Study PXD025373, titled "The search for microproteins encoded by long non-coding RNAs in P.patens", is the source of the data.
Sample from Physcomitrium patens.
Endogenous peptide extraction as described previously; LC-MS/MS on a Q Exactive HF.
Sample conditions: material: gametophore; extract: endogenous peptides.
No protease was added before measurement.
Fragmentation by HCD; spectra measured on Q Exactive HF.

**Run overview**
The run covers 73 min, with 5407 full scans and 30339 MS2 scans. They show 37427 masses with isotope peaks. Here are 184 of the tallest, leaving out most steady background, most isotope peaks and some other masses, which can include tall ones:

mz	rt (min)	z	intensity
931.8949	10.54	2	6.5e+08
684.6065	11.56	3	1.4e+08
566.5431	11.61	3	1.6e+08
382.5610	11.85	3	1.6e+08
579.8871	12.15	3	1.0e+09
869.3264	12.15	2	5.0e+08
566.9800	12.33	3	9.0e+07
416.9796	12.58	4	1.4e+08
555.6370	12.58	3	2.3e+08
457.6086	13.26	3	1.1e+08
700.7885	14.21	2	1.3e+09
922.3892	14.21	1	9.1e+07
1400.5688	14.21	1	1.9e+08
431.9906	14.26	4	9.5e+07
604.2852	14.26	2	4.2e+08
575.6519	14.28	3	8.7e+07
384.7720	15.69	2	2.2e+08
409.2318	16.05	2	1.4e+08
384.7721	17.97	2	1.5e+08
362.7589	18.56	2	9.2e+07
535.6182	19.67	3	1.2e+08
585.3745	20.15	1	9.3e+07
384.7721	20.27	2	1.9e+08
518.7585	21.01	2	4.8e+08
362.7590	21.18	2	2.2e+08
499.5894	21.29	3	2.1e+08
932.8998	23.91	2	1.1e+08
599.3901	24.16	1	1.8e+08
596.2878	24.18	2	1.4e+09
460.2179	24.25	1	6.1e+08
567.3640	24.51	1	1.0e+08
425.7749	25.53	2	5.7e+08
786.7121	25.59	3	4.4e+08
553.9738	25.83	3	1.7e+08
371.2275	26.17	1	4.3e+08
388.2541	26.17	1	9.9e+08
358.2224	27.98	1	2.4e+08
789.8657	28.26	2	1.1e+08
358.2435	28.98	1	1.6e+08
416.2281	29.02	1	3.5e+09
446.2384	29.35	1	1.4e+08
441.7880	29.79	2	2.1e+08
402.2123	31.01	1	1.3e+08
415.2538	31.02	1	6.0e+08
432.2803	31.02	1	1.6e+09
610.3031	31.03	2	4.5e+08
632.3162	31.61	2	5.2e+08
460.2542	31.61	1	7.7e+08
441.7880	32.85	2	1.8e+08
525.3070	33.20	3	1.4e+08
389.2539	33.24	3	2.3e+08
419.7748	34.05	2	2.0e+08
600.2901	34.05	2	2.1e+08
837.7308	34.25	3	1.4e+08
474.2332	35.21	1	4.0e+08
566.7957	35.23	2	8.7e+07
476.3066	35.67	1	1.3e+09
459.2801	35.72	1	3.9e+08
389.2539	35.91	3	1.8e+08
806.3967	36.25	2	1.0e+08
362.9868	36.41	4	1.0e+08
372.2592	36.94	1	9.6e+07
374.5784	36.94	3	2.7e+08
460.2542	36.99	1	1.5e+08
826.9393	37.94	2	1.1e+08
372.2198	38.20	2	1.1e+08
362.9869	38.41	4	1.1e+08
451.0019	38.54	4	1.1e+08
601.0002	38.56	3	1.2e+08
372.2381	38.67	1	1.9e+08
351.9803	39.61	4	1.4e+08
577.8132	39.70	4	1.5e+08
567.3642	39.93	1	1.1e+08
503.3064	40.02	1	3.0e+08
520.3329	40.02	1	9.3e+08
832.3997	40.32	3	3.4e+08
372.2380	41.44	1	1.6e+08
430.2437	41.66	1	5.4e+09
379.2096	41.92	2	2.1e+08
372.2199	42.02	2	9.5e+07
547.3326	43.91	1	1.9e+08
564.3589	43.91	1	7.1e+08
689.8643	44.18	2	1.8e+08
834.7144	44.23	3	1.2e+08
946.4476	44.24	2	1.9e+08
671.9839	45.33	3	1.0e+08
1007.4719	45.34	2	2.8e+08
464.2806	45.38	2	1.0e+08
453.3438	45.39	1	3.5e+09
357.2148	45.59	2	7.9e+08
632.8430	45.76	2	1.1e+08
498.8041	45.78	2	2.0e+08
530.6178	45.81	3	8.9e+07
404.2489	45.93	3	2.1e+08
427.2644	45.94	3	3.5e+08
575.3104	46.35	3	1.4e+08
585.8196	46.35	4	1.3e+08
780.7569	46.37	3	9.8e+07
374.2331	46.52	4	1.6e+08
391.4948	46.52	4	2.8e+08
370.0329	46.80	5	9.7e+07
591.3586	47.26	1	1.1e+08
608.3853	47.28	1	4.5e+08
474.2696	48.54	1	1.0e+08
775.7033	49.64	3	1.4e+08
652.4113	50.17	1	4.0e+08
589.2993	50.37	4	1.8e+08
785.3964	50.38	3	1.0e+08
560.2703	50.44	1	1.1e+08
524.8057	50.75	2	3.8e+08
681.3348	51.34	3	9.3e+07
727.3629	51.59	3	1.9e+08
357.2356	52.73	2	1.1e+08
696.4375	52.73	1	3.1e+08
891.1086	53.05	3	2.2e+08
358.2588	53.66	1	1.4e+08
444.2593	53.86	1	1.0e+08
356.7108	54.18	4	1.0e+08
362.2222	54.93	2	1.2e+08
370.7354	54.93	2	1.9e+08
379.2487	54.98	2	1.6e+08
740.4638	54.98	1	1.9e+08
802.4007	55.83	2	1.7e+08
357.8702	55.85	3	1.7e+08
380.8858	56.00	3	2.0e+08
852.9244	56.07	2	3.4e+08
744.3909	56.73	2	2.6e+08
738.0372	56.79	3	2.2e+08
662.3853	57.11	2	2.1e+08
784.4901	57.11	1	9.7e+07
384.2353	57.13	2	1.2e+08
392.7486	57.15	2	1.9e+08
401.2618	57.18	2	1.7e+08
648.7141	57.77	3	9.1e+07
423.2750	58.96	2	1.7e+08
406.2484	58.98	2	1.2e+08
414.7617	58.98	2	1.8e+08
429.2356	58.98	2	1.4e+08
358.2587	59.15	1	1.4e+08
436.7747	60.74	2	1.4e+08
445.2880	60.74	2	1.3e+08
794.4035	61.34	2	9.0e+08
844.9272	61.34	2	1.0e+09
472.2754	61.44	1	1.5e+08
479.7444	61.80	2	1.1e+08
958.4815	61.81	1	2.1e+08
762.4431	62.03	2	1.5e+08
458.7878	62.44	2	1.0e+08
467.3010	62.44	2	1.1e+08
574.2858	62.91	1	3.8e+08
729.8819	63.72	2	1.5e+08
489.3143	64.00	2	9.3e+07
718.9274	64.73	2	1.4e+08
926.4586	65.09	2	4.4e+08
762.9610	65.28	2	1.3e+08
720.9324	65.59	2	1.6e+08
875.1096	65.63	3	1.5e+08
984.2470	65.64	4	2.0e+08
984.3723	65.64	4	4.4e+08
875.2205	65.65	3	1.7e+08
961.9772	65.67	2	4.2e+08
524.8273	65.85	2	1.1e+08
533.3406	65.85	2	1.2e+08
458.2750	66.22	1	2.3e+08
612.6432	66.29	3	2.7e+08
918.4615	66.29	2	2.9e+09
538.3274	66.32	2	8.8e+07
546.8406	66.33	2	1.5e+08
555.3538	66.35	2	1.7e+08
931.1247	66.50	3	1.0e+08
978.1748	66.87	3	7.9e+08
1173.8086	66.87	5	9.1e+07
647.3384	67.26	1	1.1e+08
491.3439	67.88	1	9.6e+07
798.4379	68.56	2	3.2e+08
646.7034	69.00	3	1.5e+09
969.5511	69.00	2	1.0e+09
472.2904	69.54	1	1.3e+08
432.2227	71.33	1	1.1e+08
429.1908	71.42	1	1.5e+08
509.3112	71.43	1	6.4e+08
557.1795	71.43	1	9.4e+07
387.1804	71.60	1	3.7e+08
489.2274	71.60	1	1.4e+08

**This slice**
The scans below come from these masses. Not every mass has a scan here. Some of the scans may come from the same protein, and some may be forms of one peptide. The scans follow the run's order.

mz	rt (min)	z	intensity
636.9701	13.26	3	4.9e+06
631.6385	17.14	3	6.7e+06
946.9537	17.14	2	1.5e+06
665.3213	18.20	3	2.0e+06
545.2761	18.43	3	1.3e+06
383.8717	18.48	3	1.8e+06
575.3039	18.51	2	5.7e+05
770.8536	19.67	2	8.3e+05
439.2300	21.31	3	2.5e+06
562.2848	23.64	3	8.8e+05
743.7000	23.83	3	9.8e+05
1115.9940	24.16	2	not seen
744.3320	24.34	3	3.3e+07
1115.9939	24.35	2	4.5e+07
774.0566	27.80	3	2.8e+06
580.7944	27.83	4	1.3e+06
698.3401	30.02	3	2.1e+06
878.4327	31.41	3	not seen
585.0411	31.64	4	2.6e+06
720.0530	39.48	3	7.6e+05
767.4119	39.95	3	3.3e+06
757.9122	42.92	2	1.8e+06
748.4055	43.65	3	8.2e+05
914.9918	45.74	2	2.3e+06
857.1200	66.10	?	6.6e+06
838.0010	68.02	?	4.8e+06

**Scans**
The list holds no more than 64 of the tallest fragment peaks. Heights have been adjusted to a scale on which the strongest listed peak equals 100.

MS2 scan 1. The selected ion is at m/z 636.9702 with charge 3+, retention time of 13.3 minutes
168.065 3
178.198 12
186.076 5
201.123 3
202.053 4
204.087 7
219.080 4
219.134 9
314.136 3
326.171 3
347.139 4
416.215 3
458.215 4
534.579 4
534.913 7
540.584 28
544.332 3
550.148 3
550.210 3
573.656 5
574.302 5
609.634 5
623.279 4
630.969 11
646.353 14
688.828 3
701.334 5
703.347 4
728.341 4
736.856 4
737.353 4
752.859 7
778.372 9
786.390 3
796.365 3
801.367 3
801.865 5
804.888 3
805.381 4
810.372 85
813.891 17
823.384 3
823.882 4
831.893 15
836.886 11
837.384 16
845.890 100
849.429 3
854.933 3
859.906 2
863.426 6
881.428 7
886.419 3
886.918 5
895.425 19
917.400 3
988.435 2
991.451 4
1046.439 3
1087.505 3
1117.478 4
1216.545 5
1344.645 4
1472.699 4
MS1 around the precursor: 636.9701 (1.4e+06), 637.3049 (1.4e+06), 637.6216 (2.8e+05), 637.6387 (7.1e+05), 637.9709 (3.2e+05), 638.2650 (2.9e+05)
Ions assigned: 219.134 y2, 219.080 b2, 347.139 b3, 574.302 b5, 703.347 b6, 688.828 b12 2+, 752.859 b13 2+, 810.372 b14 2+, 845.890 b15 2+, 895.425 b16 2+, 201.123 y2-H2O, 801.367 b14-H2O 2+, 801.865 b14-NH3 2+, 836.886 b15-H2O 2+, 837.384 b15-NH3 2+, 886.419 b16-H2O 2+, 886.918 b16-NH3 2+, 630.969 p-H2O 3+
Peptide candidates:
1) AM[Oxidation]QKVEGTERETQDAVT (99%)
Source protein: Uncharacterized protein (LOC112274375, A0A2K1IRI1)

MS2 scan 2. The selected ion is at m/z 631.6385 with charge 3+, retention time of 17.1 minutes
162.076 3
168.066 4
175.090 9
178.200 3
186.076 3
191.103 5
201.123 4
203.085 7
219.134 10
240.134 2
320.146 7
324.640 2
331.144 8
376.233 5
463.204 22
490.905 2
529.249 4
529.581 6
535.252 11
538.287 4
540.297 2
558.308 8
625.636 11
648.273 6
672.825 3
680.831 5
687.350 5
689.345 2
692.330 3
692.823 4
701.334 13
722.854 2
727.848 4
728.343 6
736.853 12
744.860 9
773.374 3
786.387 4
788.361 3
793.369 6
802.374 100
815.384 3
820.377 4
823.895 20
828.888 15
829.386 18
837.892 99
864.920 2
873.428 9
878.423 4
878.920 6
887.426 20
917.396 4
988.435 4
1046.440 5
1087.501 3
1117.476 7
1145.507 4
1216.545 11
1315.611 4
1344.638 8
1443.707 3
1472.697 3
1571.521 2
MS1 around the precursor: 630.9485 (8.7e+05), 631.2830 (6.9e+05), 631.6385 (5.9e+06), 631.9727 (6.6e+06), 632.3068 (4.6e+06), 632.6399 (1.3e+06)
Relative to scan 1, the neutral mass is about 16.00 Da lighter. Shared peaks include scan 1's y2. Moved by the same mass, divided by the ion's charge: that scan's b2 to 203.085, b3 to 331.144, b5 to 558.308, b6 to 687.350, b12 2+ to 680.831.
Ions assigned: 219.134 y2, 203.085 b2, 331.144 b3, 558.308 b5, 687.350 b6, 680.831 b12 2+, 744.860 b13 2+, 802.374 b14 2+, 837.892 b15 2+, 887.426 b16 2+, 201.123 y2-H2O, 773.374 y14-NH3 2+, 540.297 b5-H2O, 793.369 b14-H2O 2+, 828.888 b15-H2O 2+, 829.386 b15-NH3 2+, 878.423 b16-H2O 2+, 878.920 b16-NH3 2+, 175.090 a2, 625.636 p-H2O 3+
Peptide candidates:
1) AMQKVEGTERETQDAVT (99%)
Source protein: Uncharacterized protein (LOC112274375, A0A2K1IRI1)

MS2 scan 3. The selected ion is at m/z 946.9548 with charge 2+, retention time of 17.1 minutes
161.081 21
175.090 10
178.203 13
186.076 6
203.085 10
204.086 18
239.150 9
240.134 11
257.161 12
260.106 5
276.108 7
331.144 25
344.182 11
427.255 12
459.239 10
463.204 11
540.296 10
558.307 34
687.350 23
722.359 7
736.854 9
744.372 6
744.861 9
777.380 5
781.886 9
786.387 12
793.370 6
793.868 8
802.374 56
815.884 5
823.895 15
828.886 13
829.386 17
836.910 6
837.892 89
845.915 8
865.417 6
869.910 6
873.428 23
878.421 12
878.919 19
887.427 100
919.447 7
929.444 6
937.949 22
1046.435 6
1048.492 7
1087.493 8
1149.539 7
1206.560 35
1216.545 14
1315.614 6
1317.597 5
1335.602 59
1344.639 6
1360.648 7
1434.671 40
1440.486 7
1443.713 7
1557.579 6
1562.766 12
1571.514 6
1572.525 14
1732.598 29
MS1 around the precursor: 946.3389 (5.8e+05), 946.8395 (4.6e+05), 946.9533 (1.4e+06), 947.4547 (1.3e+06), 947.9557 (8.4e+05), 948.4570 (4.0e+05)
The same neutral mass as scan 2, in a different charge state and at about the same time. The peaks in common include scan 2's b2, b3, b5, b6, b13 2+, b14 2+, b15 2+ and b16 2+.
Ions assigned: 919.447 y8, 1048.492 y9, 1149.539 y10, 1206.560 y11, 1335.602 y12, 1434.671 y13, 1562.766 y14, 781.886 y14 2+, 845.915 y15 2+, 203.085 b2, 331.144 b3, 459.239 b4, 558.307 b5, 687.350 b6, 744.372 b7, 1360.648 b12, 744.861 b13 2+, 802.374 b14 2+, 837.892 b15 2+, 887.427 b16 2+, 1317.597 y12-H2O, 836.910 y15-H2O 2+, 540.296 b5-H2O, 793.370 b14-H2O 2+, 828.886 b15-H2O 2+, 829.386 b15-NH3 2+, 878.421 b16-H2O 2+, 878.919 b16-NH3 2+, 175.090 a2, 937.949 p-H2O 2+, 257.161 int. QK, 260.106 int. MQ, 793.868 b14-H2O 2+ isotope
Peptide candidates:
1) AMQKVEGTERETQDAVT (99%)
Source protein: Uncharacterized protein (LOC112274375, A0A2K1IRI1)

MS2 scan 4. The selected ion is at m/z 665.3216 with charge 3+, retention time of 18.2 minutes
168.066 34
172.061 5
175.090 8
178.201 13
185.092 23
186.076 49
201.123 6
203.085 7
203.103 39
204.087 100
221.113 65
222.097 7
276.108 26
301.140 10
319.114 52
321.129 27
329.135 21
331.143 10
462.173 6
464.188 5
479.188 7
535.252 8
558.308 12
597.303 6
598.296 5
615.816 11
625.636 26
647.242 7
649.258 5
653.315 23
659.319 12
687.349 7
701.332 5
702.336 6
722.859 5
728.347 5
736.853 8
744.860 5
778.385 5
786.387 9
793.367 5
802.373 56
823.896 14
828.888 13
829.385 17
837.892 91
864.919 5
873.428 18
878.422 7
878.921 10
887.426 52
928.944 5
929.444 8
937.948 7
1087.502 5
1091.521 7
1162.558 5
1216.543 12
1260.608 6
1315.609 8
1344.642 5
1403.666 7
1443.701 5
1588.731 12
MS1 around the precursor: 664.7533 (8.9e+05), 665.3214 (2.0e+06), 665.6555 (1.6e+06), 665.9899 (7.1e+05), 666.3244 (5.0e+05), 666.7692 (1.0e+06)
Compared with scan 3, the neutral mass is about 101.05 Da heavier. Recurring here: scan 3's b2, b3, b5, b6, b13 2+, b14 2+, b15 2+ and b16 2+.
Ions assigned: 221.113 y2, 203.085 b2, 331.143 b3, 558.308 b5, 687.349 b6, 744.860 b13 2+, 802.373 b14 2+, 837.892 b15 2+, 887.426 b16 2+, 937.948 b17 2+, 203.103 y2-H2O, 823.896 y15-NH3 2+, 793.367 b14-H2O 2+, 828.888 b15-H2O 2+, 829.385 b15-NH3 2+, 878.422 b16-H2O 2+, 878.921 b16-NH3 2+, 928.944 b17-H2O 2+, 929.444 b17-NH3 2+, 175.090 a2, 659.319 p-H2O 3+, 201.123 int. VT
Peptide candidates:
1) AMQKVEGTERETQDAVTT (99%)
Source protein: Uncharacterized protein (LOC112274375, A0A2K1IRI1)

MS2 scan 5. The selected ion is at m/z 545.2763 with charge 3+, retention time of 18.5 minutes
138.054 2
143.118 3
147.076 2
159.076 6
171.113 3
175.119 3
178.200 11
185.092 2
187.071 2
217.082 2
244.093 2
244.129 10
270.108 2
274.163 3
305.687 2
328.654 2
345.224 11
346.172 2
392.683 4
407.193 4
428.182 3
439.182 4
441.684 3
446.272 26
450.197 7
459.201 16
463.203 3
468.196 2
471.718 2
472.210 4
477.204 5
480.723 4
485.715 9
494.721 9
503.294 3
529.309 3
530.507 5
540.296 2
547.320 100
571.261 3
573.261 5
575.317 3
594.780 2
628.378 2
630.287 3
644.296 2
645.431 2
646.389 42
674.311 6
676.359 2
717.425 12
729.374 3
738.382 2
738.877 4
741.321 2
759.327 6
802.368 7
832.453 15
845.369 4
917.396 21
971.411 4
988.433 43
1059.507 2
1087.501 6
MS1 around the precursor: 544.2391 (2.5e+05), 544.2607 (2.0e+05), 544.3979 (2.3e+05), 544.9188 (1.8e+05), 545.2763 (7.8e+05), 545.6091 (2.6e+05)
Ions assigned: 175.119 y1, 345.224 y3, 446.272 y4, 547.320 y5, 274.163 y5 2+, 646.389 y6, 717.425 y7, 832.453 y8, 738.382 y13 2+, 159.076 b2, 573.261 b5, 674.311 b6, 802.368 b7, 917.396 b8, 459.201 b8 2+, 988.433 b9, 494.721 b9 2+, 1087.501 b10, 594.780 b11 2+, 529.309 y5-H2O, 628.378 y6-H2O, 729.374 y13-H2O 2+, 270.108 b3-H2O, 328.654 b6-H2O 2+, 392.683 b7-H2O 2+, 450.197 b8-H2O 2+, 971.411 b9-NH3, 485.715 b9-H2O 2+, 1059.507 a10, 143.118 int. AV-CO, 171.113 int. AV, 187.071 int. DA, 244.093 int. QD
Peptide candidates:
1) GTERETQDAVTTGIR (99%)
Source protein: Uncharacterized protein (LOC112274375, A0A2K1IRI1)

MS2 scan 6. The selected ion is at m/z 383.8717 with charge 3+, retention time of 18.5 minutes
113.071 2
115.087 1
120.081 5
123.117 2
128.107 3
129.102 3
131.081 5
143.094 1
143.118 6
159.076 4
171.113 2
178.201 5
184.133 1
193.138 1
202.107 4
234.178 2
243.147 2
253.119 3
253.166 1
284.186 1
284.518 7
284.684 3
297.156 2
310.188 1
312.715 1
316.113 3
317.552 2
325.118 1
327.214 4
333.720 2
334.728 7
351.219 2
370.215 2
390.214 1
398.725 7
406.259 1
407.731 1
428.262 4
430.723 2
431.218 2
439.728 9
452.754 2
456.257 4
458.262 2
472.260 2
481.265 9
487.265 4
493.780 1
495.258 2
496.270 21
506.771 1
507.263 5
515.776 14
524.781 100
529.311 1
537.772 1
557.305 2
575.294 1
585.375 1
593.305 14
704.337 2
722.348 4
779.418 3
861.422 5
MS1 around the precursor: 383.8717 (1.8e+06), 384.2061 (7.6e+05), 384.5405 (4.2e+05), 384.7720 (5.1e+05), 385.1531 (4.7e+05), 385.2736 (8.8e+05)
Ions assigned: 253.119 y2, 593.305 y5, 297.156 y5 2+, 722.348 y6, 439.728 y7 2+, 496.270 y8 2+, 524.781 y9 2+, 159.076 b2, 428.262 b4, 557.305 b5, 575.294 y5-H2O, 704.337 y6-H2O, 861.422 y7-NH3, 430.723 y7-H2O 2+, 431.218 y7-NH3 2+, 487.265 y8-H2O 2+, 515.776 y9-H2O 2+, 131.081 a2, 529.311 a5, 143.118 int. GI-CO, 171.113 int. GI, 327.214 int. GIR, 456.257 int. GIRE, 120.081 imm. F
Peptide candidates:
1) TGIREPSRFS (98%)
Source protein: Uncharacterized protein (LOC112274375, A0A2K1IRI1)

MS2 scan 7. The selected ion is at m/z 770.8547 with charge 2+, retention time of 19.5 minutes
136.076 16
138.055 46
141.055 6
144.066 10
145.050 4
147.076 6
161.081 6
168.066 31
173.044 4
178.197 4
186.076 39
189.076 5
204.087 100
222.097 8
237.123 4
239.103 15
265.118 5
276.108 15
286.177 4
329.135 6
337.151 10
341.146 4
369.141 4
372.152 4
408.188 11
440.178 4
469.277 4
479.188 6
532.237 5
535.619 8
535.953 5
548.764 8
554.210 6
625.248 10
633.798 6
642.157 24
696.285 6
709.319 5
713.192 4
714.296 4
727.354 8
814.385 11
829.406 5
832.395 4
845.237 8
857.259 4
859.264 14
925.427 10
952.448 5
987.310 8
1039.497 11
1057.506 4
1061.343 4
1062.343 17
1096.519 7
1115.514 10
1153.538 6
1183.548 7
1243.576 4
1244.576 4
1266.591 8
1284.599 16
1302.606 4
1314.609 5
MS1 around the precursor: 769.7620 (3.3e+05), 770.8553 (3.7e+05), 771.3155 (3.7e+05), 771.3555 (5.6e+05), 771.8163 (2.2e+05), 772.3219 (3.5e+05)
Ions assigned: 239.103 y2, 709.319 y7, 952.448 y9, 1115.514 y10, 1243.576 y12, 1314.609 y13, 832.395 b8, 1057.506 b10, 1302.606 b13, 337.151 b4-H2O, 408.188 b5-H2O, 727.354 b7-H2O, 814.385 b8-H2O, 1039.497 b10-H2O, 1096.519 b11-H2O, 548.764 b11-H2O 2+, 1183.548 b12-H2O, 1284.599 b13-H2O, 136.076 imm. Y, 1244.576 y12 isotope
Peptide candidates:
1) EPAGAYRSPQGSTYG (99%)
Source protein: Uncharacterized protein (LOC112274375, A0A2K1IRI1)

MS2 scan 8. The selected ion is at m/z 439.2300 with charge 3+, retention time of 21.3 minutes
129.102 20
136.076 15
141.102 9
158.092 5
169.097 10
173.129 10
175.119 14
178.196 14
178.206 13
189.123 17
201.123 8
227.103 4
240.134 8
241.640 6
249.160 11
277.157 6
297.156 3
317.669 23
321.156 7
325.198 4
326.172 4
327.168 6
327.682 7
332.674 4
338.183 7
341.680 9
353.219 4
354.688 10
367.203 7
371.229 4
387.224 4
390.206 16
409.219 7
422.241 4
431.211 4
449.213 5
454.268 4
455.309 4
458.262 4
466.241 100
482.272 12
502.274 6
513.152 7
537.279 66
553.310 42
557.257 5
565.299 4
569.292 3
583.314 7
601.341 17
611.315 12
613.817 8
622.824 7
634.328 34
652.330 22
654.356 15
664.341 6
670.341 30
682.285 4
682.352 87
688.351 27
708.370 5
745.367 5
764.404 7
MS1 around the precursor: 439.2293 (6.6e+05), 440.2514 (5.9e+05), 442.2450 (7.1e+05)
Ions assigned: 175.119 y1, 338.183 y2, 409.219 y3, 466.241 y4, 537.279 y5, 634.328 y6, 317.669 y6 2+, 622.824 y11 2+, 169.097 b2, 325.198 b3, 553.310 b5, 277.157 b5 2+, 682.352 b6, 341.680 b6 2+, 390.206 b7 2+, 158.092 y1-NH3, 321.156 y2-NH3, 449.213 y4-NH3, 745.367 y7-H2O, 613.817 y11-H2O 2+, 664.341 b6-H2O, 332.674 b6-H2O 2+, 141.102 a2, 654.356 a6, 227.103 int. EP, 297.156 int. PAGA, 482.272 int. PRLD, 611.315 int. PRLDE, 708.370 int. PRLDEP, 136.076 imm. Y
Peptide candidates:
1) APRLDEPAGAYR (99%)
Source protein: Uncharacterized protein (LOC112274375, A0A2K1IRI1)

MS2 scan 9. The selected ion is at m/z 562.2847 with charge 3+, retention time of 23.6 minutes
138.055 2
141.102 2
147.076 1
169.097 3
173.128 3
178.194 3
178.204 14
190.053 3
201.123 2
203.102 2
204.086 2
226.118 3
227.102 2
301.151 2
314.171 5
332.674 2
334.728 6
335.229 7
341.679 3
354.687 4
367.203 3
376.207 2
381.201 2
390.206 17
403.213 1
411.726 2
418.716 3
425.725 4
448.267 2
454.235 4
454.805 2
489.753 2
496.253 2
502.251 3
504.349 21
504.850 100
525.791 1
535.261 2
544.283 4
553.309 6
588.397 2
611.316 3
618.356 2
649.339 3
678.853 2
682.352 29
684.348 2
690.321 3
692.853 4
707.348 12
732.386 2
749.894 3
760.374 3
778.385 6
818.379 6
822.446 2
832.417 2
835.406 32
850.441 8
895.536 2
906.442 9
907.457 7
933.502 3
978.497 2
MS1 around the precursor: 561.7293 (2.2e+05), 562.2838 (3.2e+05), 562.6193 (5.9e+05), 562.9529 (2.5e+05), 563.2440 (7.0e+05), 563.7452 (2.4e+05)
Compared with scan 8, this peptide measures about 369.16 Da heavier. Shared peaks include that scan's b2, b5, b6, b6 2+ and b7 2+. Shifted by that mass: scan 8's y1 to 544.283 (y5 here), y2 to 707.348 (y6 here), y3 to 778.385 (y7 here), y4 to 835.406 (y8 here), y5 to 906.442 (y9 here).
Ions assigned: 301.151 y3, 544.283 y5, 707.348 y6, 778.385 y7, 835.406 y8, 906.442 y9, 502.251 y10 2+, 169.097 b2, 553.309 b5, 682.352 b6, 341.679 b6 2+, 390.206 b7 2+, 850.441 b8, 425.725 b8 2+, 907.457 b9, 454.235 b9 2+, 978.497 b10, 489.753 b10 2+, 649.339 b12 2+, 692.853 b13 2+, 690.321 y6-NH3, 760.374 y7-H2O, 818.379 y8-NH3, 332.674 b6-H2O 2+, 381.201 b7-H2O 2+, 141.102 a2, 822.446 a8, 226.118 int. PQ, 227.102 int. EP, 611.316 int. PRLDE
Peptide candidates:
1) APRLDEPAGAYRSPQG (99%)
Source protein: Uncharacterized protein (LOC112274375, A0A2K1IRI1)

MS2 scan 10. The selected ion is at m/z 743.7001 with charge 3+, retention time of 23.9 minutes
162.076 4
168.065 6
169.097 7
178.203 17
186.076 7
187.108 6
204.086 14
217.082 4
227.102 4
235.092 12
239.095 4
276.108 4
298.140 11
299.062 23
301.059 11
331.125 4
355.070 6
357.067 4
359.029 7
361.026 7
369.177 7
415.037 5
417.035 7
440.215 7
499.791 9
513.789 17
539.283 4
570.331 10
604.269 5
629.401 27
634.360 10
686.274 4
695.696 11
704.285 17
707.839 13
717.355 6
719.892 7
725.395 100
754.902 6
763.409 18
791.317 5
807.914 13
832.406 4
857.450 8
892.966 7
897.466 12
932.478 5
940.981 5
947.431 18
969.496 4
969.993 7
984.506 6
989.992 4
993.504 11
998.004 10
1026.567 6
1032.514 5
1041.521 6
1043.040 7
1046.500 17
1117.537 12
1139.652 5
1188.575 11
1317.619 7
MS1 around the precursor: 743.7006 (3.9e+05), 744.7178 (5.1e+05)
Ions assigned: 235.092 y2, 704.285 y8, 791.317 y9, 1026.567 b11, 513.789 b11 2+, 1139.652 b12, 570.331 b12 2+, 634.360 b13 2+, 719.892 b15 2+, 763.409 b16 2+, 897.466 b19 2+, 940.981 b20 2+, 969.496 b21 2+, 998.004 b22 2+, 1041.521 b23 2+, 217.082 y2-H2O, 331.125 y4-H2O, 686.274 y8-H2O, 932.478 b20-NH3 2+, 1032.514 b23-H2O 2+, 969.993 b21 2+ isotope
Peptide candidates:
1) TGGKRSTPAGILQGNSPGNSGGSE (90%)
Source protein: Uncharacterized protein (LOC112274375, A0A2K1IRI1)

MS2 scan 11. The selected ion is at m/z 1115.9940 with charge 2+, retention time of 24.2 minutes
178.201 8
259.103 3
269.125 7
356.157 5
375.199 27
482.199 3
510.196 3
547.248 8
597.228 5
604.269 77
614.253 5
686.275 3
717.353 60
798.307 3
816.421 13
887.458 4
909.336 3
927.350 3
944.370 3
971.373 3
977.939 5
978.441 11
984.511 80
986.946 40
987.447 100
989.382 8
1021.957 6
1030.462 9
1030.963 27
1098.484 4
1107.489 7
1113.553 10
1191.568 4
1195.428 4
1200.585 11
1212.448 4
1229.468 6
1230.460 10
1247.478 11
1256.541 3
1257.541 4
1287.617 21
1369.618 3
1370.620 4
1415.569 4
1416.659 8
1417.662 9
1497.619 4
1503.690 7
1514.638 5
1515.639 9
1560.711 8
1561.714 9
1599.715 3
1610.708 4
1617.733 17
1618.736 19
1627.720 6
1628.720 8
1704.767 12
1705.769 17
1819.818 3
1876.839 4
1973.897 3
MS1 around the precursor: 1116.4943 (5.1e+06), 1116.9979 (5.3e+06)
Ions assigned: 375.199 y3, 547.248 y5, 604.269 y6, 717.353 y7, 816.421 y8, 887.458 y9, 984.511 y10, 1113.553 y11, 1200.585 y12, 1287.617 y13, 1416.659 y14, 1503.690 y15, 1560.711 y16, 1617.733 y17, 1704.767 y18, 986.946 y21 2+, 1030.462 y22 2+, 259.103 b3, 356.157 b4, 614.253 b7, 944.370 b11, 1247.478 b14, 1415.569 b16, 1514.638 b17, 1627.720 b18, 1599.715 y17-H2O, 977.939 y21-H2O 2+, 978.441 y21-NH3 2+, 1021.957 y22-NH3 2+, 510.196 b6-NH3, 597.228 b7-NH3, 798.307 b10-NH3, 927.350 b11-NH3, 1229.468 b14-H2O, 1230.460 b14-NH3, 1497.619 b17-NH3, 1107.489 p-NH3 2+, 269.125 int. PGN, 1417.662 y14 isotope, 1515.639 b17 isotope, 1561.714 y16 isotope, 1618.736 y17 isotope, 1628.720 b18 isotope, 1705.769 y18 isotope
Peptide candidates:
1) GNSPGNSGGSESSEPAVIGGDARE (99%)
Source protein: Uncharacterized protein (LOC112274375, A0A2K1IRI1)

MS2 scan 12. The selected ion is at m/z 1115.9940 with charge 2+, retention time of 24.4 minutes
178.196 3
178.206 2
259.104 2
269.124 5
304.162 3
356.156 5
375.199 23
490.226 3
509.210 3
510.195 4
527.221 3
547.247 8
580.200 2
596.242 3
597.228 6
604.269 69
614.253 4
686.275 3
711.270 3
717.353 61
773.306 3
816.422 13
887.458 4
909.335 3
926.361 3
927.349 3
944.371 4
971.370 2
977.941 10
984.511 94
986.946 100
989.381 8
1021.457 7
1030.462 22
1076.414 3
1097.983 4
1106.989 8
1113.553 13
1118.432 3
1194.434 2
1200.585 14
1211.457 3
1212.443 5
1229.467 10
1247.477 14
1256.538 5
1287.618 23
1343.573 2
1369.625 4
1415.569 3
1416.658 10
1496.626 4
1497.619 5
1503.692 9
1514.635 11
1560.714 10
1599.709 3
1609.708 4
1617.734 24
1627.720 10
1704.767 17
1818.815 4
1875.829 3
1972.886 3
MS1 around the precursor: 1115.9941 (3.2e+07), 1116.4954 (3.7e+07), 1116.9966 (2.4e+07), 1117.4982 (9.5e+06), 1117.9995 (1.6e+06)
The same precursor as scan 11 and at about the same time. The peaks in common include scan 11's y13, y14, y15, y16, y17, y18, y21 2+ and y22 2+.
Ions assigned: 304.162 y2, 375.199 y3, 490.226 y4, 547.247 y5, 604.269 y6, 717.353 y7, 816.422 y8, 887.458 y9, 984.511 y10, 1113.553 y11, 1200.585 y12, 1287.618 y13, 1416.658 y14, 1503.692 y15, 1560.714 y16, 1617.734 y17, 1704.767 y18, 1818.815 y19, 1875.829 y20, 1972.886 y21, 986.946 y21 2+, 1030.462 y22 2+, 259.104 b3, 356.156 b4, 527.221 b6, 614.253 b7, 944.371 b11, 1118.432 b13, 1247.477 b14, 1415.569 b16, 1514.635 b17, 1627.720 b18, 977.941 y21-H2O 2+, 1021.457 y22-H2O 2+, 509.210 b6-H2O, 510.195 b6-NH3, 596.242 b7-H2O, 597.228 b7-NH3, 711.270 b9-NH3, 926.361 b11-H2O, 927.349 b11-NH3, 1229.467 b14-H2O, 1496.626 b17-H2O, 1497.619 b17-NH3, 1609.708 b18-H2O, 1106.989 p-H2O 2+, 269.124 int. PGN
Peptide candidates:
1) GNSPGNSGGSESSEPAVIGGDARE (99%)
Source protein: Uncharacterized protein (LOC112274375, A0A2K1IRI1)

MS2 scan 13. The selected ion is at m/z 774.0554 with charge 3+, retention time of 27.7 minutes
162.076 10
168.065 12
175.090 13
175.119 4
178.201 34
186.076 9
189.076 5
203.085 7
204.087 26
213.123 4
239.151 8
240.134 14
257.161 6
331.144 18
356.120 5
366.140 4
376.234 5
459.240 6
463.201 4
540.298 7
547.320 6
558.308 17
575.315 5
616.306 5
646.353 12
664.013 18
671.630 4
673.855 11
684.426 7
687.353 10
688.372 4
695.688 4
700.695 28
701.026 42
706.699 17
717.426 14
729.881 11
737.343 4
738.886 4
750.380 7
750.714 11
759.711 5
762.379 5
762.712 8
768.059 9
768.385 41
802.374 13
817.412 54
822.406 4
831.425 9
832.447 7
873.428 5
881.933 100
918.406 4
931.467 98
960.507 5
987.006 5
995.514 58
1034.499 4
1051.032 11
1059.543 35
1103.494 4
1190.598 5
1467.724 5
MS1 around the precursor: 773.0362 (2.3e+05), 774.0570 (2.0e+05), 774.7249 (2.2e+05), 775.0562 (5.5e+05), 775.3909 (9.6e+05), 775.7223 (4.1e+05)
Compared with scan 4, the neutral mass is about 326.20 Da heavier. Shared peaks include that scan's b2, b3, b5, b6 and b14 2+. Shifted by that mass: that scan's y2 to 547.320 (y5 here).
Ions assigned: 175.119 y1, 547.320 y5, 717.426 y7, 832.447 y8, 960.507 y9, 1190.598 y11, 673.855 y12 2+, 817.412 y15 2+, 881.933 y16 2+, 931.467 y17 2+, 995.514 y18 2+, 664.013 y18 3+, 1059.543 y19 2+, 706.699 y19 3+, 750.380 y20 3+, 203.085 b2, 331.144 b3, 459.240 b4, 558.308 b5, 687.353 b6, 802.374 b14 2+, 987.006 y18-NH3 2+, 1051.032 y19-NH3 2+, 540.298 b5-H2O, 175.090 a2, 768.059 p-H2O 3+, 768.385 p-NH3 3+, 257.161 int. QK, 750.714 y20 3+ isotope
Peptide candidates:
1) AMQKVEGTERETQDAVTTGIR (99%)
Source protein: Uncharacterized protein (LOC112274375, A0A2K1IRI1)

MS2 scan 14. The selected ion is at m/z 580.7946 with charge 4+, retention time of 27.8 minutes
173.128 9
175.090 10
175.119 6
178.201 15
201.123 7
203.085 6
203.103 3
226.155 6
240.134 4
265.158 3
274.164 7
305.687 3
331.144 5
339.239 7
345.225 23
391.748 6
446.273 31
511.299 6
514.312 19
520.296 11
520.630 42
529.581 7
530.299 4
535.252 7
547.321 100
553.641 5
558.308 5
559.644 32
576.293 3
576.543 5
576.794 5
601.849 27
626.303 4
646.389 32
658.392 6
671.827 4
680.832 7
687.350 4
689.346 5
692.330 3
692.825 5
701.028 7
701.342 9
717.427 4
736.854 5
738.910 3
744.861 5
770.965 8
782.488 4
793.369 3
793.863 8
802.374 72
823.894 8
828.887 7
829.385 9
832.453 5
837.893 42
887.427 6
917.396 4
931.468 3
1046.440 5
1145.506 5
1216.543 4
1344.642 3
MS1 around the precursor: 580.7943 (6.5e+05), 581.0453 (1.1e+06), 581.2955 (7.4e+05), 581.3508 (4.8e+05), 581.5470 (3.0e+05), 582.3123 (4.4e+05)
The same neutral mass as scan 13, in a different charge state and at about the same time. The peaks in common include scan 13's b5, b6, b14 2+, y1, y5, y7, y8 and y17 2+.
Ions assigned: 175.119 y1, 345.225 y3, 446.273 y4, 547.321 y5, 274.164 y5 2+, 646.389 y6, 717.427 y7, 832.453 y8, 931.468 y17 2+, 203.085 b2, 331.144 b3, 558.308 b5, 687.350 b6, 680.832 b12 2+, 744.861 b13 2+, 802.374 b14 2+, 535.252 b14 3+, 837.893 b15 2+, 887.427 b16 2+, 530.299 y5-NH3, 265.158 y5-H2O 2+, 671.827 b12-H2O 2+, 793.369 b14-H2O 2+, 793.863 b14-NH3 2+, 828.887 b15-H2O 2+, 829.385 b15-NH3 2+, 175.090 a2, 576.293 p-H2O 4+, 576.543 p-NH3 4+, 173.128 int. VT-CO, 201.123 int. VT, 203.103 int. TT, 576.794 p-NH3 4+ isotope
Peptide candidates:
1) AMQKVEGTERETQDAVTTGIR (99%)
Source protein: Uncharacterized protein (LOC112274375, A0A2K1IRI1)

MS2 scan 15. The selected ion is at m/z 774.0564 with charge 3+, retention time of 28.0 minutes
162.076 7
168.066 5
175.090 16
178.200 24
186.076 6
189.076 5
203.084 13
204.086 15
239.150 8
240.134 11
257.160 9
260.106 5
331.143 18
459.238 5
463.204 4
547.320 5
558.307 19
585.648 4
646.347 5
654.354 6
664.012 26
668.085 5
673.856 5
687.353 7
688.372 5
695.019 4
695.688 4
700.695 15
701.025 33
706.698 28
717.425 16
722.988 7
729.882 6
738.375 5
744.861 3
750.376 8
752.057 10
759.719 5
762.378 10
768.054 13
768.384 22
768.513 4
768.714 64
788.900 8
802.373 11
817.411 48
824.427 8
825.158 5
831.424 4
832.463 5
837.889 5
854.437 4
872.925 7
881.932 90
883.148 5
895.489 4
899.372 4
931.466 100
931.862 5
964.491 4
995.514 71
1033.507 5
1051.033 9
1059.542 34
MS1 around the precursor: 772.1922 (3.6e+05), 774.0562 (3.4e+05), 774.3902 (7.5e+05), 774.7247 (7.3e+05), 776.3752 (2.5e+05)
The same neutral mass as scan 14, in a different charge state and at about the same time. Recurring here: scan 14's b5, b6, b13 2+, b14 2+, b15 2+, y5, y7 and y17 2+.
Ions assigned: 547.320 y5, 717.425 y7, 673.856 y12 2+, 738.375 y13 2+, 788.900 y14 2+, 817.411 y15 2+, 881.932 y16 2+, 931.466 y17 2+, 995.514 y18 2+, 664.012 y18 3+, 1059.542 y19 2+, 706.698 y19 3+, 750.376 y20 3+, 203.084 b2, 331.143 b3, 459.238 b4, 558.307 b5, 687.353 b6, 744.861 b13 2+, 802.373 b14 2+, 837.889 b15 2+, 872.925 y16-H2O 2+, 1051.033 y19-NH3 2+, 175.090 a2, 768.054 p-H2O 3+, 768.384 p-NH3 3+, 257.160 int. QK, 260.106 int. MQ
Peptide candidates:
1) AMQKVEGTERETQDAVTTGIR (99%)
Source protein: Uncharacterized protein (LOC112274375, A0A2K1IRI1)

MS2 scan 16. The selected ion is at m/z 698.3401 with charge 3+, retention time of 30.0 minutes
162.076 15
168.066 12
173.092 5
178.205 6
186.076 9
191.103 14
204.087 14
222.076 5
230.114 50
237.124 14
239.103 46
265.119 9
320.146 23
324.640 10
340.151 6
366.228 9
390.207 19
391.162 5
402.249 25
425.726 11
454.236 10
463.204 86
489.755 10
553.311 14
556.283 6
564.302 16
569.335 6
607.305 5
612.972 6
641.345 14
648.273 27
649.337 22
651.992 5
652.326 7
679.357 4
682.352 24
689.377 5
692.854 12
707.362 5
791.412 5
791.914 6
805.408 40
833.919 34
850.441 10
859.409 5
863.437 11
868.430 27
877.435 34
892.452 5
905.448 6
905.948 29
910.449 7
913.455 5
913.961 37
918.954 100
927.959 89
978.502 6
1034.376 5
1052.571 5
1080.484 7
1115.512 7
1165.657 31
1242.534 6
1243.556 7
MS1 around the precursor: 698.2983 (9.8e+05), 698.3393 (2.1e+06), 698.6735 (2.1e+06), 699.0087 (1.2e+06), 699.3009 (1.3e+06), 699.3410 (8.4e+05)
Compared with scan 9, the neutral mass is about 408.17 Da heavier. Shared peaks include that scan's b7 2+, b8, b8 2+, b9 2+, b10, b10 2+, b12 2+ and b13 2+. Shifted by that mass: scan 9's y6 to 1115.512 (y10 here).
Ions assigned: 239.103 y2, 340.151 y3, 1115.512 y10, 553.311 b5, 682.352 b6, 390.207 b7 2+, 850.441 b8, 425.726 b8 2+, 454.236 b9 2+, 978.502 b10, 489.755 b10 2+, 649.337 b12 2+, 692.854 b13 2+, 805.408 b15 2+, 833.919 b16 2+, 877.435 b17 2+, 927.959 b18 2+, 868.430 b17-H2O 2+, 918.954 b18-H2O 2+, 237.124 int. TY-CO, 265.119 int. TY
Peptide candidates:
1) APRLDEPAGAYRSPQGSTYG (99%)
Source protein: Uncharacterized protein (LOC112274375, A0A2K1IRI1)

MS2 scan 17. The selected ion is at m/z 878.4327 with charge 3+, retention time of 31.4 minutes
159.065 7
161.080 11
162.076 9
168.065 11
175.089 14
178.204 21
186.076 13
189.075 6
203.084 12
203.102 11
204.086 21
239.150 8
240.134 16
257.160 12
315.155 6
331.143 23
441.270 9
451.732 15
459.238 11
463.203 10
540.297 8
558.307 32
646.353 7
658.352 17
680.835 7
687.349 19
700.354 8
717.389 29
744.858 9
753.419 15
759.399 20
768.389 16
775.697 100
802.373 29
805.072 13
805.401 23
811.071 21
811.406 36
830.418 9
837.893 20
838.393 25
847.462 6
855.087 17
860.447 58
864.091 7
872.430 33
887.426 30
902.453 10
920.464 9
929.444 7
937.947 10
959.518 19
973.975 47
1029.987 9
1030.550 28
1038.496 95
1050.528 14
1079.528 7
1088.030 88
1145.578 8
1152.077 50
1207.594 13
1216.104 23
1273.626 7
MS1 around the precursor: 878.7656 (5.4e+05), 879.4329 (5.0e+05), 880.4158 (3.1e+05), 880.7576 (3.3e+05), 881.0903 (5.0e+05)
Relative to scan 14, this peptide measures about 313.13 Da heavier. Recurring here: scan 14's b3, b5, b6, b12 2+, b13 2+, b14 2+, b15 2+ and b16 2+. Shifted by that mass: scan 14's y3 to 658.352 (y6 here), y4 to 759.399 (y7 here), y5 to 860.447 (y8 here), y6 to 959.518 (y9 here), y7 to 1030.550 (y10 here).
Ions assigned: 203.102 y2, 658.352 y6, 759.399 y7, 860.447 y8, 959.518 y9, 1030.550 y10, 1145.578 y11, 1273.626 y12, 830.418 y15 2+, 973.975 y18 2+, 1038.496 y19 2+, 1088.030 y20 2+, 1152.077 y21 2+, 768.389 y21 3+, 811.071 y22 3+, 203.084 b2, 331.143 b3, 459.238 b4, 558.307 b5, 687.349 b6, 680.835 b12 2+, 744.858 b13 2+, 802.373 b14 2+, 837.893 b15 2+, 887.426 b16 2+, 937.947 b17 2+, 1216.104 b22 2+, 1029.987 y19-NH3 2+, 540.297 b5-H2O, 929.444 b17-NH3 2+, 1207.594 b22-NH3 2+, 175.089 a2, 872.430 p-H2O 3+, 257.160 int. QK, 811.406 y22 3+ isotope, 838.393 b15 2+ isotope
Peptide candidates:
1) AMQKVEGTERETQDAVTTGIREPS (99%)
Source protein: Uncharacterized protein (LOC112274375, A0A2K1IRI1)

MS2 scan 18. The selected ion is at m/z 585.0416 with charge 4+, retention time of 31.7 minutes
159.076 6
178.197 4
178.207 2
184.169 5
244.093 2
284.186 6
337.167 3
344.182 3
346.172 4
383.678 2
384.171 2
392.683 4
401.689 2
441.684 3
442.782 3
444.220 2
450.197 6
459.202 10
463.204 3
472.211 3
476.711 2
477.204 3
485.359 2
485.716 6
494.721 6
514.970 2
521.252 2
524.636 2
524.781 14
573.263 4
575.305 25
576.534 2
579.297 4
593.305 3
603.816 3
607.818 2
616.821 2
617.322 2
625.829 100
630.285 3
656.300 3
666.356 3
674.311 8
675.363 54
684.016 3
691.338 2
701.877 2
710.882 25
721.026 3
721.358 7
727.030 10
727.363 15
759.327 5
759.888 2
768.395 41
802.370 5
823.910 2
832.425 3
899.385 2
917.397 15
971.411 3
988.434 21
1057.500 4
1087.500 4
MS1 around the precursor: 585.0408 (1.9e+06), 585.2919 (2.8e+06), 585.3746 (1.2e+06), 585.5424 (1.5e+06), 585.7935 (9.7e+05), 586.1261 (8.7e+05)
Against scan 5, this peptide measures about 703.33 Da heavier. Recurring here: scan 5's b5, b6, b7, b8, b8 2+, b9, b9 2+ and b10. Moved by the same mass, divided by the ion's charge: that scan's y5 2+ to 625.829 (y11 2+ here).
Ions assigned: 593.305 y5, 524.781 y9 2+, 575.305 y10 2+, 625.829 y11 2+, 675.363 y12 2+, 710.882 y13 2+, 768.395 y14 2+, 832.425 y15 2+, 684.016 y18 3+, 727.030 y19 3+, 159.076 b2, 444.220 b4, 573.263 b5, 674.311 b6, 802.370 b7, 401.689 b7 2+, 917.397 b8, 459.202 b8 2+, 988.434 b9, 494.721 b9 2+, 1087.500 b10, 616.821 y11-H2O 2+, 617.322 y11-NH3 2+, 666.356 y12-H2O 2+, 701.877 y13-H2O 2+, 759.888 y14-NH3 2+, 823.910 y15-NH3 2+, 656.300 b6-H2O, 392.683 b7-H2O 2+, 899.385 b8-H2O, 450.197 b8-H2O 2+, 971.411 b9-NH3, 485.716 b9-H2O 2+, 244.093 int. QD, 727.363 y19 3+ isotope
Peptide candidates:
1) GTERETQDAVTTGIREPSRFS (99%)
Source protein: Uncharacterized protein (LOC112274375, A0A2K1IRI1)

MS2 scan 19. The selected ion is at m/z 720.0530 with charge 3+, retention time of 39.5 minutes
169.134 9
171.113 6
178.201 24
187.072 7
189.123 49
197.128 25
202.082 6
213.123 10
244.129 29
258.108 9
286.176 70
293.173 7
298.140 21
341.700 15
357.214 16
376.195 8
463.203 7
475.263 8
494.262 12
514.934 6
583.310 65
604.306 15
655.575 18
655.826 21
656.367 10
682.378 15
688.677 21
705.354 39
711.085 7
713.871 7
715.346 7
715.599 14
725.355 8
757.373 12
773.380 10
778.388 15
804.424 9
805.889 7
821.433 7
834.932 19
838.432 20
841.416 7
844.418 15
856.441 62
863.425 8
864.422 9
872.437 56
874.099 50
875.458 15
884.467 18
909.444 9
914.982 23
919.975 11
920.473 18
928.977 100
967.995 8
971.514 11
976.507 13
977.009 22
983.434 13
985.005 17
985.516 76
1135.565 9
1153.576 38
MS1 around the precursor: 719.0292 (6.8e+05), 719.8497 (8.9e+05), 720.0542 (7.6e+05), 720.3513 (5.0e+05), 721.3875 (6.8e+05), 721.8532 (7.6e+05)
Ions assigned: 189.123 y2, 914.982 y19 2+, 773.380 b7, 844.418 b8, 872.437 b18 2+, 928.977 b19 2+, 985.516 b20 2+, 171.113 y2-H2O, 863.425 b18-H2O 2+, 919.975 b19-H2O 2+, 920.473 b19-NH3 2+, 976.507 b20-H2O 2+, 977.009 b20-NH3 2+, 202.082 int. SGG, 258.108 int. EAG
Peptide candidates:
1) KSNSVQEAGKINSQASGGLILG (90%)
Source protein: Uncharacterized protein (LOC112274375, A0A2K1IRI1)

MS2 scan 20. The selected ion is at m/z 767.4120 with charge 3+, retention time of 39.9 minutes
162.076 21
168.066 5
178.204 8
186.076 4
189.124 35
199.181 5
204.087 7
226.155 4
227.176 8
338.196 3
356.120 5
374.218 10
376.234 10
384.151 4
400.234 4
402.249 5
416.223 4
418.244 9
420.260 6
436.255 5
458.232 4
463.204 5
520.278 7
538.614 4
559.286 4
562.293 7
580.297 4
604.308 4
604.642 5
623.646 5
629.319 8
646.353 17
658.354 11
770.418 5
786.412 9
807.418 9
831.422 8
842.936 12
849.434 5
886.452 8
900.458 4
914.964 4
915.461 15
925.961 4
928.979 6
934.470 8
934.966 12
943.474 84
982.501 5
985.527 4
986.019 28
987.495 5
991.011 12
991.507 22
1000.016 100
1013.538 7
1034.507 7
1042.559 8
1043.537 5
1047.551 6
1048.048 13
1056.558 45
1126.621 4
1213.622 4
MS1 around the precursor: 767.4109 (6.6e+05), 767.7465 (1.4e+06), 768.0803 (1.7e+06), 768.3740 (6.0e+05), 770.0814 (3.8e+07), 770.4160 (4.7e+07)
Relative to scan 19, this peptide measures about 142.08 Da heavier. The peaks in common include that scan's y2. Shifted by that mass, divided by the ion's charge: that scan's b7 to 915.461 (b9 here), b18 2+ to 943.474 (b20 2+ here), b19 2+ to 1000.016 (b21 2+ here), b20 2+ to 1056.558 (b22 2+ here).
Ions assigned: 189.124 y2, 559.286 b6, 658.354 b7, 786.412 b8, 915.461 b9, 458.232 b9 2+, 807.418 b16 2+, 842.936 b17 2+, 886.452 b18 2+, 914.964 b19 2+, 943.474 b20 2+, 1000.016 b21 2+, 1056.558 b22 2+, 934.470 b20-H2O 2+, 934.966 b20-NH3 2+, 991.011 b21-H2O 2+, 991.507 b21-NH3 2+, 1047.551 b22-H2O 2+, 1048.048 b22-NH3 2+, 199.181 int. LI-CO, 227.176 int. LI
Peptide candidates:
1) AAKSNSVQEAGKINSQASGGLILG (90%)
Source protein: Uncharacterized protein (LOC112274375, A0A2K1IRI1)

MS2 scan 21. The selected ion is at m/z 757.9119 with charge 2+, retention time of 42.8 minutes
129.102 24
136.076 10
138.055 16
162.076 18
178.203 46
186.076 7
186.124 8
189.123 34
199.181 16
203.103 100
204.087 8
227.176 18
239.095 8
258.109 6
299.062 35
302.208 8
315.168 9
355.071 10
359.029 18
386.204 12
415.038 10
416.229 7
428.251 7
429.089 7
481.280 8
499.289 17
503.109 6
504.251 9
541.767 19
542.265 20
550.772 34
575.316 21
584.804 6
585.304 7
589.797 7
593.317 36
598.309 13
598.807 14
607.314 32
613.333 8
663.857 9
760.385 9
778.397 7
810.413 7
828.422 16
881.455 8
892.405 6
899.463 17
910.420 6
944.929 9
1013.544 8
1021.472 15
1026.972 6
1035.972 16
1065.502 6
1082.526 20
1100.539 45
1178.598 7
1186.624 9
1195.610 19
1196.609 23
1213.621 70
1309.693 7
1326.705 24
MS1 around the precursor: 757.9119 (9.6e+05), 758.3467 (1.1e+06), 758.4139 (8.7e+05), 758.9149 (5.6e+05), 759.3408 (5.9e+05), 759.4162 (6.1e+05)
Against scan 19, this peptide measures about 643.33 Da lighter. Recurring here: scan 19's y2. Shifted by that mass, divided by the ion's charge: that scan's b18 2+ to 550.772 (b12 2+ here), b19 2+ to 607.314 (b13 2+ here), b20 2+ to 663.857 (b14 2+ here).
Ions assigned: 189.123 y2, 302.208 y3, 258.109 b3, 386.204 b4, 499.289 b5, 613.333 b6, 828.422 b8, 899.463 b9, 1100.539 b12, 550.772 b12 2+, 1213.621 b13, 607.314 b13 2+, 1326.705 b14, 663.857 b14 2+, 481.280 b5-H2O, 810.413 b8-H2O, 881.455 b9-H2O, 1082.526 b12-H2O, 541.767 b12-H2O 2+, 1195.610 b13-H2O, 598.309 b13-H2O 2+, 186.124 int. GK, 199.181 int. LI-CO, 227.176 int. LI, 315.168 int. INS, 542.265 b12-H2O 2+ isotope, 598.807 b13-H2O 2+ isotope, 1196.609 b13-H2O isotope
Peptide candidates:
1) EAGKINSQASGGLILG (99%)
Source protein: Uncharacterized protein (LOC112274375, A0A2K1IRI1)

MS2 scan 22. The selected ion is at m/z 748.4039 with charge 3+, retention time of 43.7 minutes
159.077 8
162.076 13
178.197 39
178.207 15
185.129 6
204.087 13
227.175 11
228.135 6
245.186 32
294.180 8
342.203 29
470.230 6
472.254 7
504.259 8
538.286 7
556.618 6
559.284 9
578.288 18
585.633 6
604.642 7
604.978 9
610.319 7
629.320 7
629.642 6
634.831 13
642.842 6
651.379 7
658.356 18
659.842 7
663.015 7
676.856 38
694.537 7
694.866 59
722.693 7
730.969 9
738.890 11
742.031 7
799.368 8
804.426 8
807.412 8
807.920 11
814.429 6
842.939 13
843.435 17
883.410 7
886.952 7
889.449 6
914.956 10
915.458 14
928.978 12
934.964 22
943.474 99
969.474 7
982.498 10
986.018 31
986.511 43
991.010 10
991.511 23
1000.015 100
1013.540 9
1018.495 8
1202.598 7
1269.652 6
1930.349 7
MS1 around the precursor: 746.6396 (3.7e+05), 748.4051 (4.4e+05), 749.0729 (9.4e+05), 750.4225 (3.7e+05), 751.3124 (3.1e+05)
Relative to scan 20, the neutral mass is about 57.02 Da lighter. The peaks in common include that scan's b6, b7, b9, b16 2+, b17 2+, b19 2+, b20 2+ and b21 2+.
Ions assigned: 245.186 y2, 472.254 b5, 559.284 b6, 658.356 b7, 915.458 b9, 642.842 b13 2+, 807.412 b16 2+, 842.939 b17 2+, 914.956 b19 2+, 943.474 b20 2+, 1000.015 b21 2+, 227.175 y2-H2O, 969.474 b10-NH3, 934.964 b20-NH3 2+, 991.010 b21-H2O 2+, 991.511 b21-NH3 2+, 228.135 int. GGL, 807.920 b16 2+ isotope, 843.435 b17 2+ isotope
Peptide candidates:
1) AAKSNSVQEAGKINSQASGGLIL (90%)
Source protein: Uncharacterized protein (LOC112274375, A0A2K1IRI1)

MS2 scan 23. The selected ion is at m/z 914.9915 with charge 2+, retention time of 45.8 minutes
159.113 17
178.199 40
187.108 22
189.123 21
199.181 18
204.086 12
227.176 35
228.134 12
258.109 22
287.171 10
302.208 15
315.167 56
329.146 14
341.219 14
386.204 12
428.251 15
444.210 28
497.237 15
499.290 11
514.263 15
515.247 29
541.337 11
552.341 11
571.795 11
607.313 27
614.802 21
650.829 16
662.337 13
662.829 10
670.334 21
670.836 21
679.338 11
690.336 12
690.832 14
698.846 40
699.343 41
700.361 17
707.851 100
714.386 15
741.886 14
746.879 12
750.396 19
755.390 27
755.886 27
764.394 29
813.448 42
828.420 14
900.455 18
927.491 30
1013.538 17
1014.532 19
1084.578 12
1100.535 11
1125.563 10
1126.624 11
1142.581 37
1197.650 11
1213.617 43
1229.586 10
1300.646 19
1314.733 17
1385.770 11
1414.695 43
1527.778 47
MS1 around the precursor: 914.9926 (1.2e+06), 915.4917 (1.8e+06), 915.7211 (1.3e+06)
Compared with scan 21, this peptide measures about 314.16 Da heavier. Shared peaks include that scan's y2 and y3. Moved by the same mass: scan 21's b4 to 700.361 (b7 here), b5 to 813.448 (b8 here), b6 to 927.491 (b9 here), b8 to 1142.581 (b11 here), b9 to 1213.617 (b12 here).
Ions assigned: 189.123 y2, 302.208 y3, 1314.733 y14, 1385.770 y15, 187.108 b2, 315.167 b3, 444.210 b4, 515.247 b5, 700.361 b7, 813.448 b8, 927.491 b9, 1142.581 b11, 571.795 b11 2+, 1213.617 b12, 607.313 b12 2+, 1300.646 b13, 650.829 b13 2+, 679.338 b14 2+, 1414.695 b15, 707.851 b15 2+, 1527.778 b16, 764.394 b16 2+, 497.237 b5-H2O, 1125.563 b11-NH3, 670.334 b14-H2O 2+, 698.846 b15-H2O 2+, 699.343 b15-NH3 2+, 755.390 b16-H2O 2+, 755.886 b16-NH3 2+, 159.113 a2, 287.171 a3, 199.181 int. LI-CO, 227.176 int. LI, 228.134 int. VQ, 258.109 int. QE, 329.146 int. QEA, 341.219 int. GGLI, 386.204 int. EAGK, 670.836 b14-H2O 2+ isotope
Peptide candidates:
1) SVQEAGKINSQASGGLILG (99%)
Source protein: Uncharacterized protein (LOC112274375, A0A2K1IRI1)

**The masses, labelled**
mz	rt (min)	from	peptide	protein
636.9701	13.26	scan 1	AM[Oxidation]QKVEGTERETQDAVT	Uncharacterized protein (A0A2K1IRI1)
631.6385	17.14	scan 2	AMQKVEGTERETQDAVT	Uncharacterized protein (A0A2K1IRI1)
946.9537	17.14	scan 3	AMQKVEGTERETQDAVT	Uncharacterized protein (A0A2K1IRI1)
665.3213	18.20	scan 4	AMQKVEGTERETQDAVTT	Uncharacterized protein (A0A2K1IRI1)
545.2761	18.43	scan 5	GTERETQDAVTTGIR	Uncharacterized protein (A0A2K1IRI1)
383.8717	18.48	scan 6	TGIREPSRFS	Uncharacterized protein (A0A2K1IRI1)
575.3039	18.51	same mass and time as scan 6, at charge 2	TGIREPSRFS	Uncharacterized protein (A0A2K1IRI1)
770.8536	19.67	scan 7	EPAGAYRSPQGSTYG	Uncharacterized protein (A0A2K1IRI1)
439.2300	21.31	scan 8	APRLDEPAGAYR	Uncharacterized protein (A0A2K1IRI1)
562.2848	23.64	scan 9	APRLDEPAGAYRSPQG	Uncharacterized protein (A0A2K1IRI1)
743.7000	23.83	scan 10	TGGKRSTPAGILQGNSPGNSGGSE	Uncharacterized protein (A0A2K1IRI1)
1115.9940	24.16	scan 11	GNSPGNSGGSESSEPAVIGGDARE	Uncharacterized protein (A0A2K1IRI1)
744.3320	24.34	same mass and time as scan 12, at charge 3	GNSPGNSGGSESSEPAVIGGDARE	Uncharacterized protein (A0A2K1IRI1)
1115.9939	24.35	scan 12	GNSPGNSGGSESSEPAVIGGDARE	Uncharacterized protein (A0A2K1IRI1)
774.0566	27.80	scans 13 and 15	AMQKVEGTERETQDAVTTGIR	Uncharacterized protein (A0A2K1IRI1)
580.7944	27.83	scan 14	AMQKVEGTERETQDAVTTGIR	Uncharacterized protein (A0A2K1IRI1)
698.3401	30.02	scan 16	APRLDEPAGAYRSPQGSTYG	Uncharacterized protein (A0A2K1IRI1)
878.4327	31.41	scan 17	AMQKVEGTERETQDAVTTGIREPS	Uncharacterized protein (A0A2K1IRI1)
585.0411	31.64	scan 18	GTERETQDAVTTGIREPSRFS	Uncharacterized protein (A0A2K1IRI1)
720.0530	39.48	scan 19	KSNSVQEAGKINSQASGGLILG	Uncharacterized protein (A0A2K1IRI1)
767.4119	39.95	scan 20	AAKSNSVQEAGKINSQASGGLILG	Uncharacterized protein (A0A2K1IRI1)
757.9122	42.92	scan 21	EAGKINSQASGGLILG	Uncharacterized protein (A0A2K1IRI1)
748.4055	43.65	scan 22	AAKSNSVQEAGKINSQASGGLIL	Uncharacterized protein (A0A2K1IRI1)
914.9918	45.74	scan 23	SVQEAGKINSQASGGLILG	Uncharacterized protein (A0A2K1IRI1)
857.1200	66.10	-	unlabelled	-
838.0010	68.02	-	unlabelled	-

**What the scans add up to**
- Scans 1, 2, 3, 4, 5, 6, 7, 8, 9, 10, 11, 12, 13, 14, 15, 16, 17, 18, 19, 20, 21, 22 and 23: 18 peptides of Uncharacterized protein (LOC112274375, A0A2K1IRI1). These scans cover residues 90-160 and 164-200 of its 200 residues.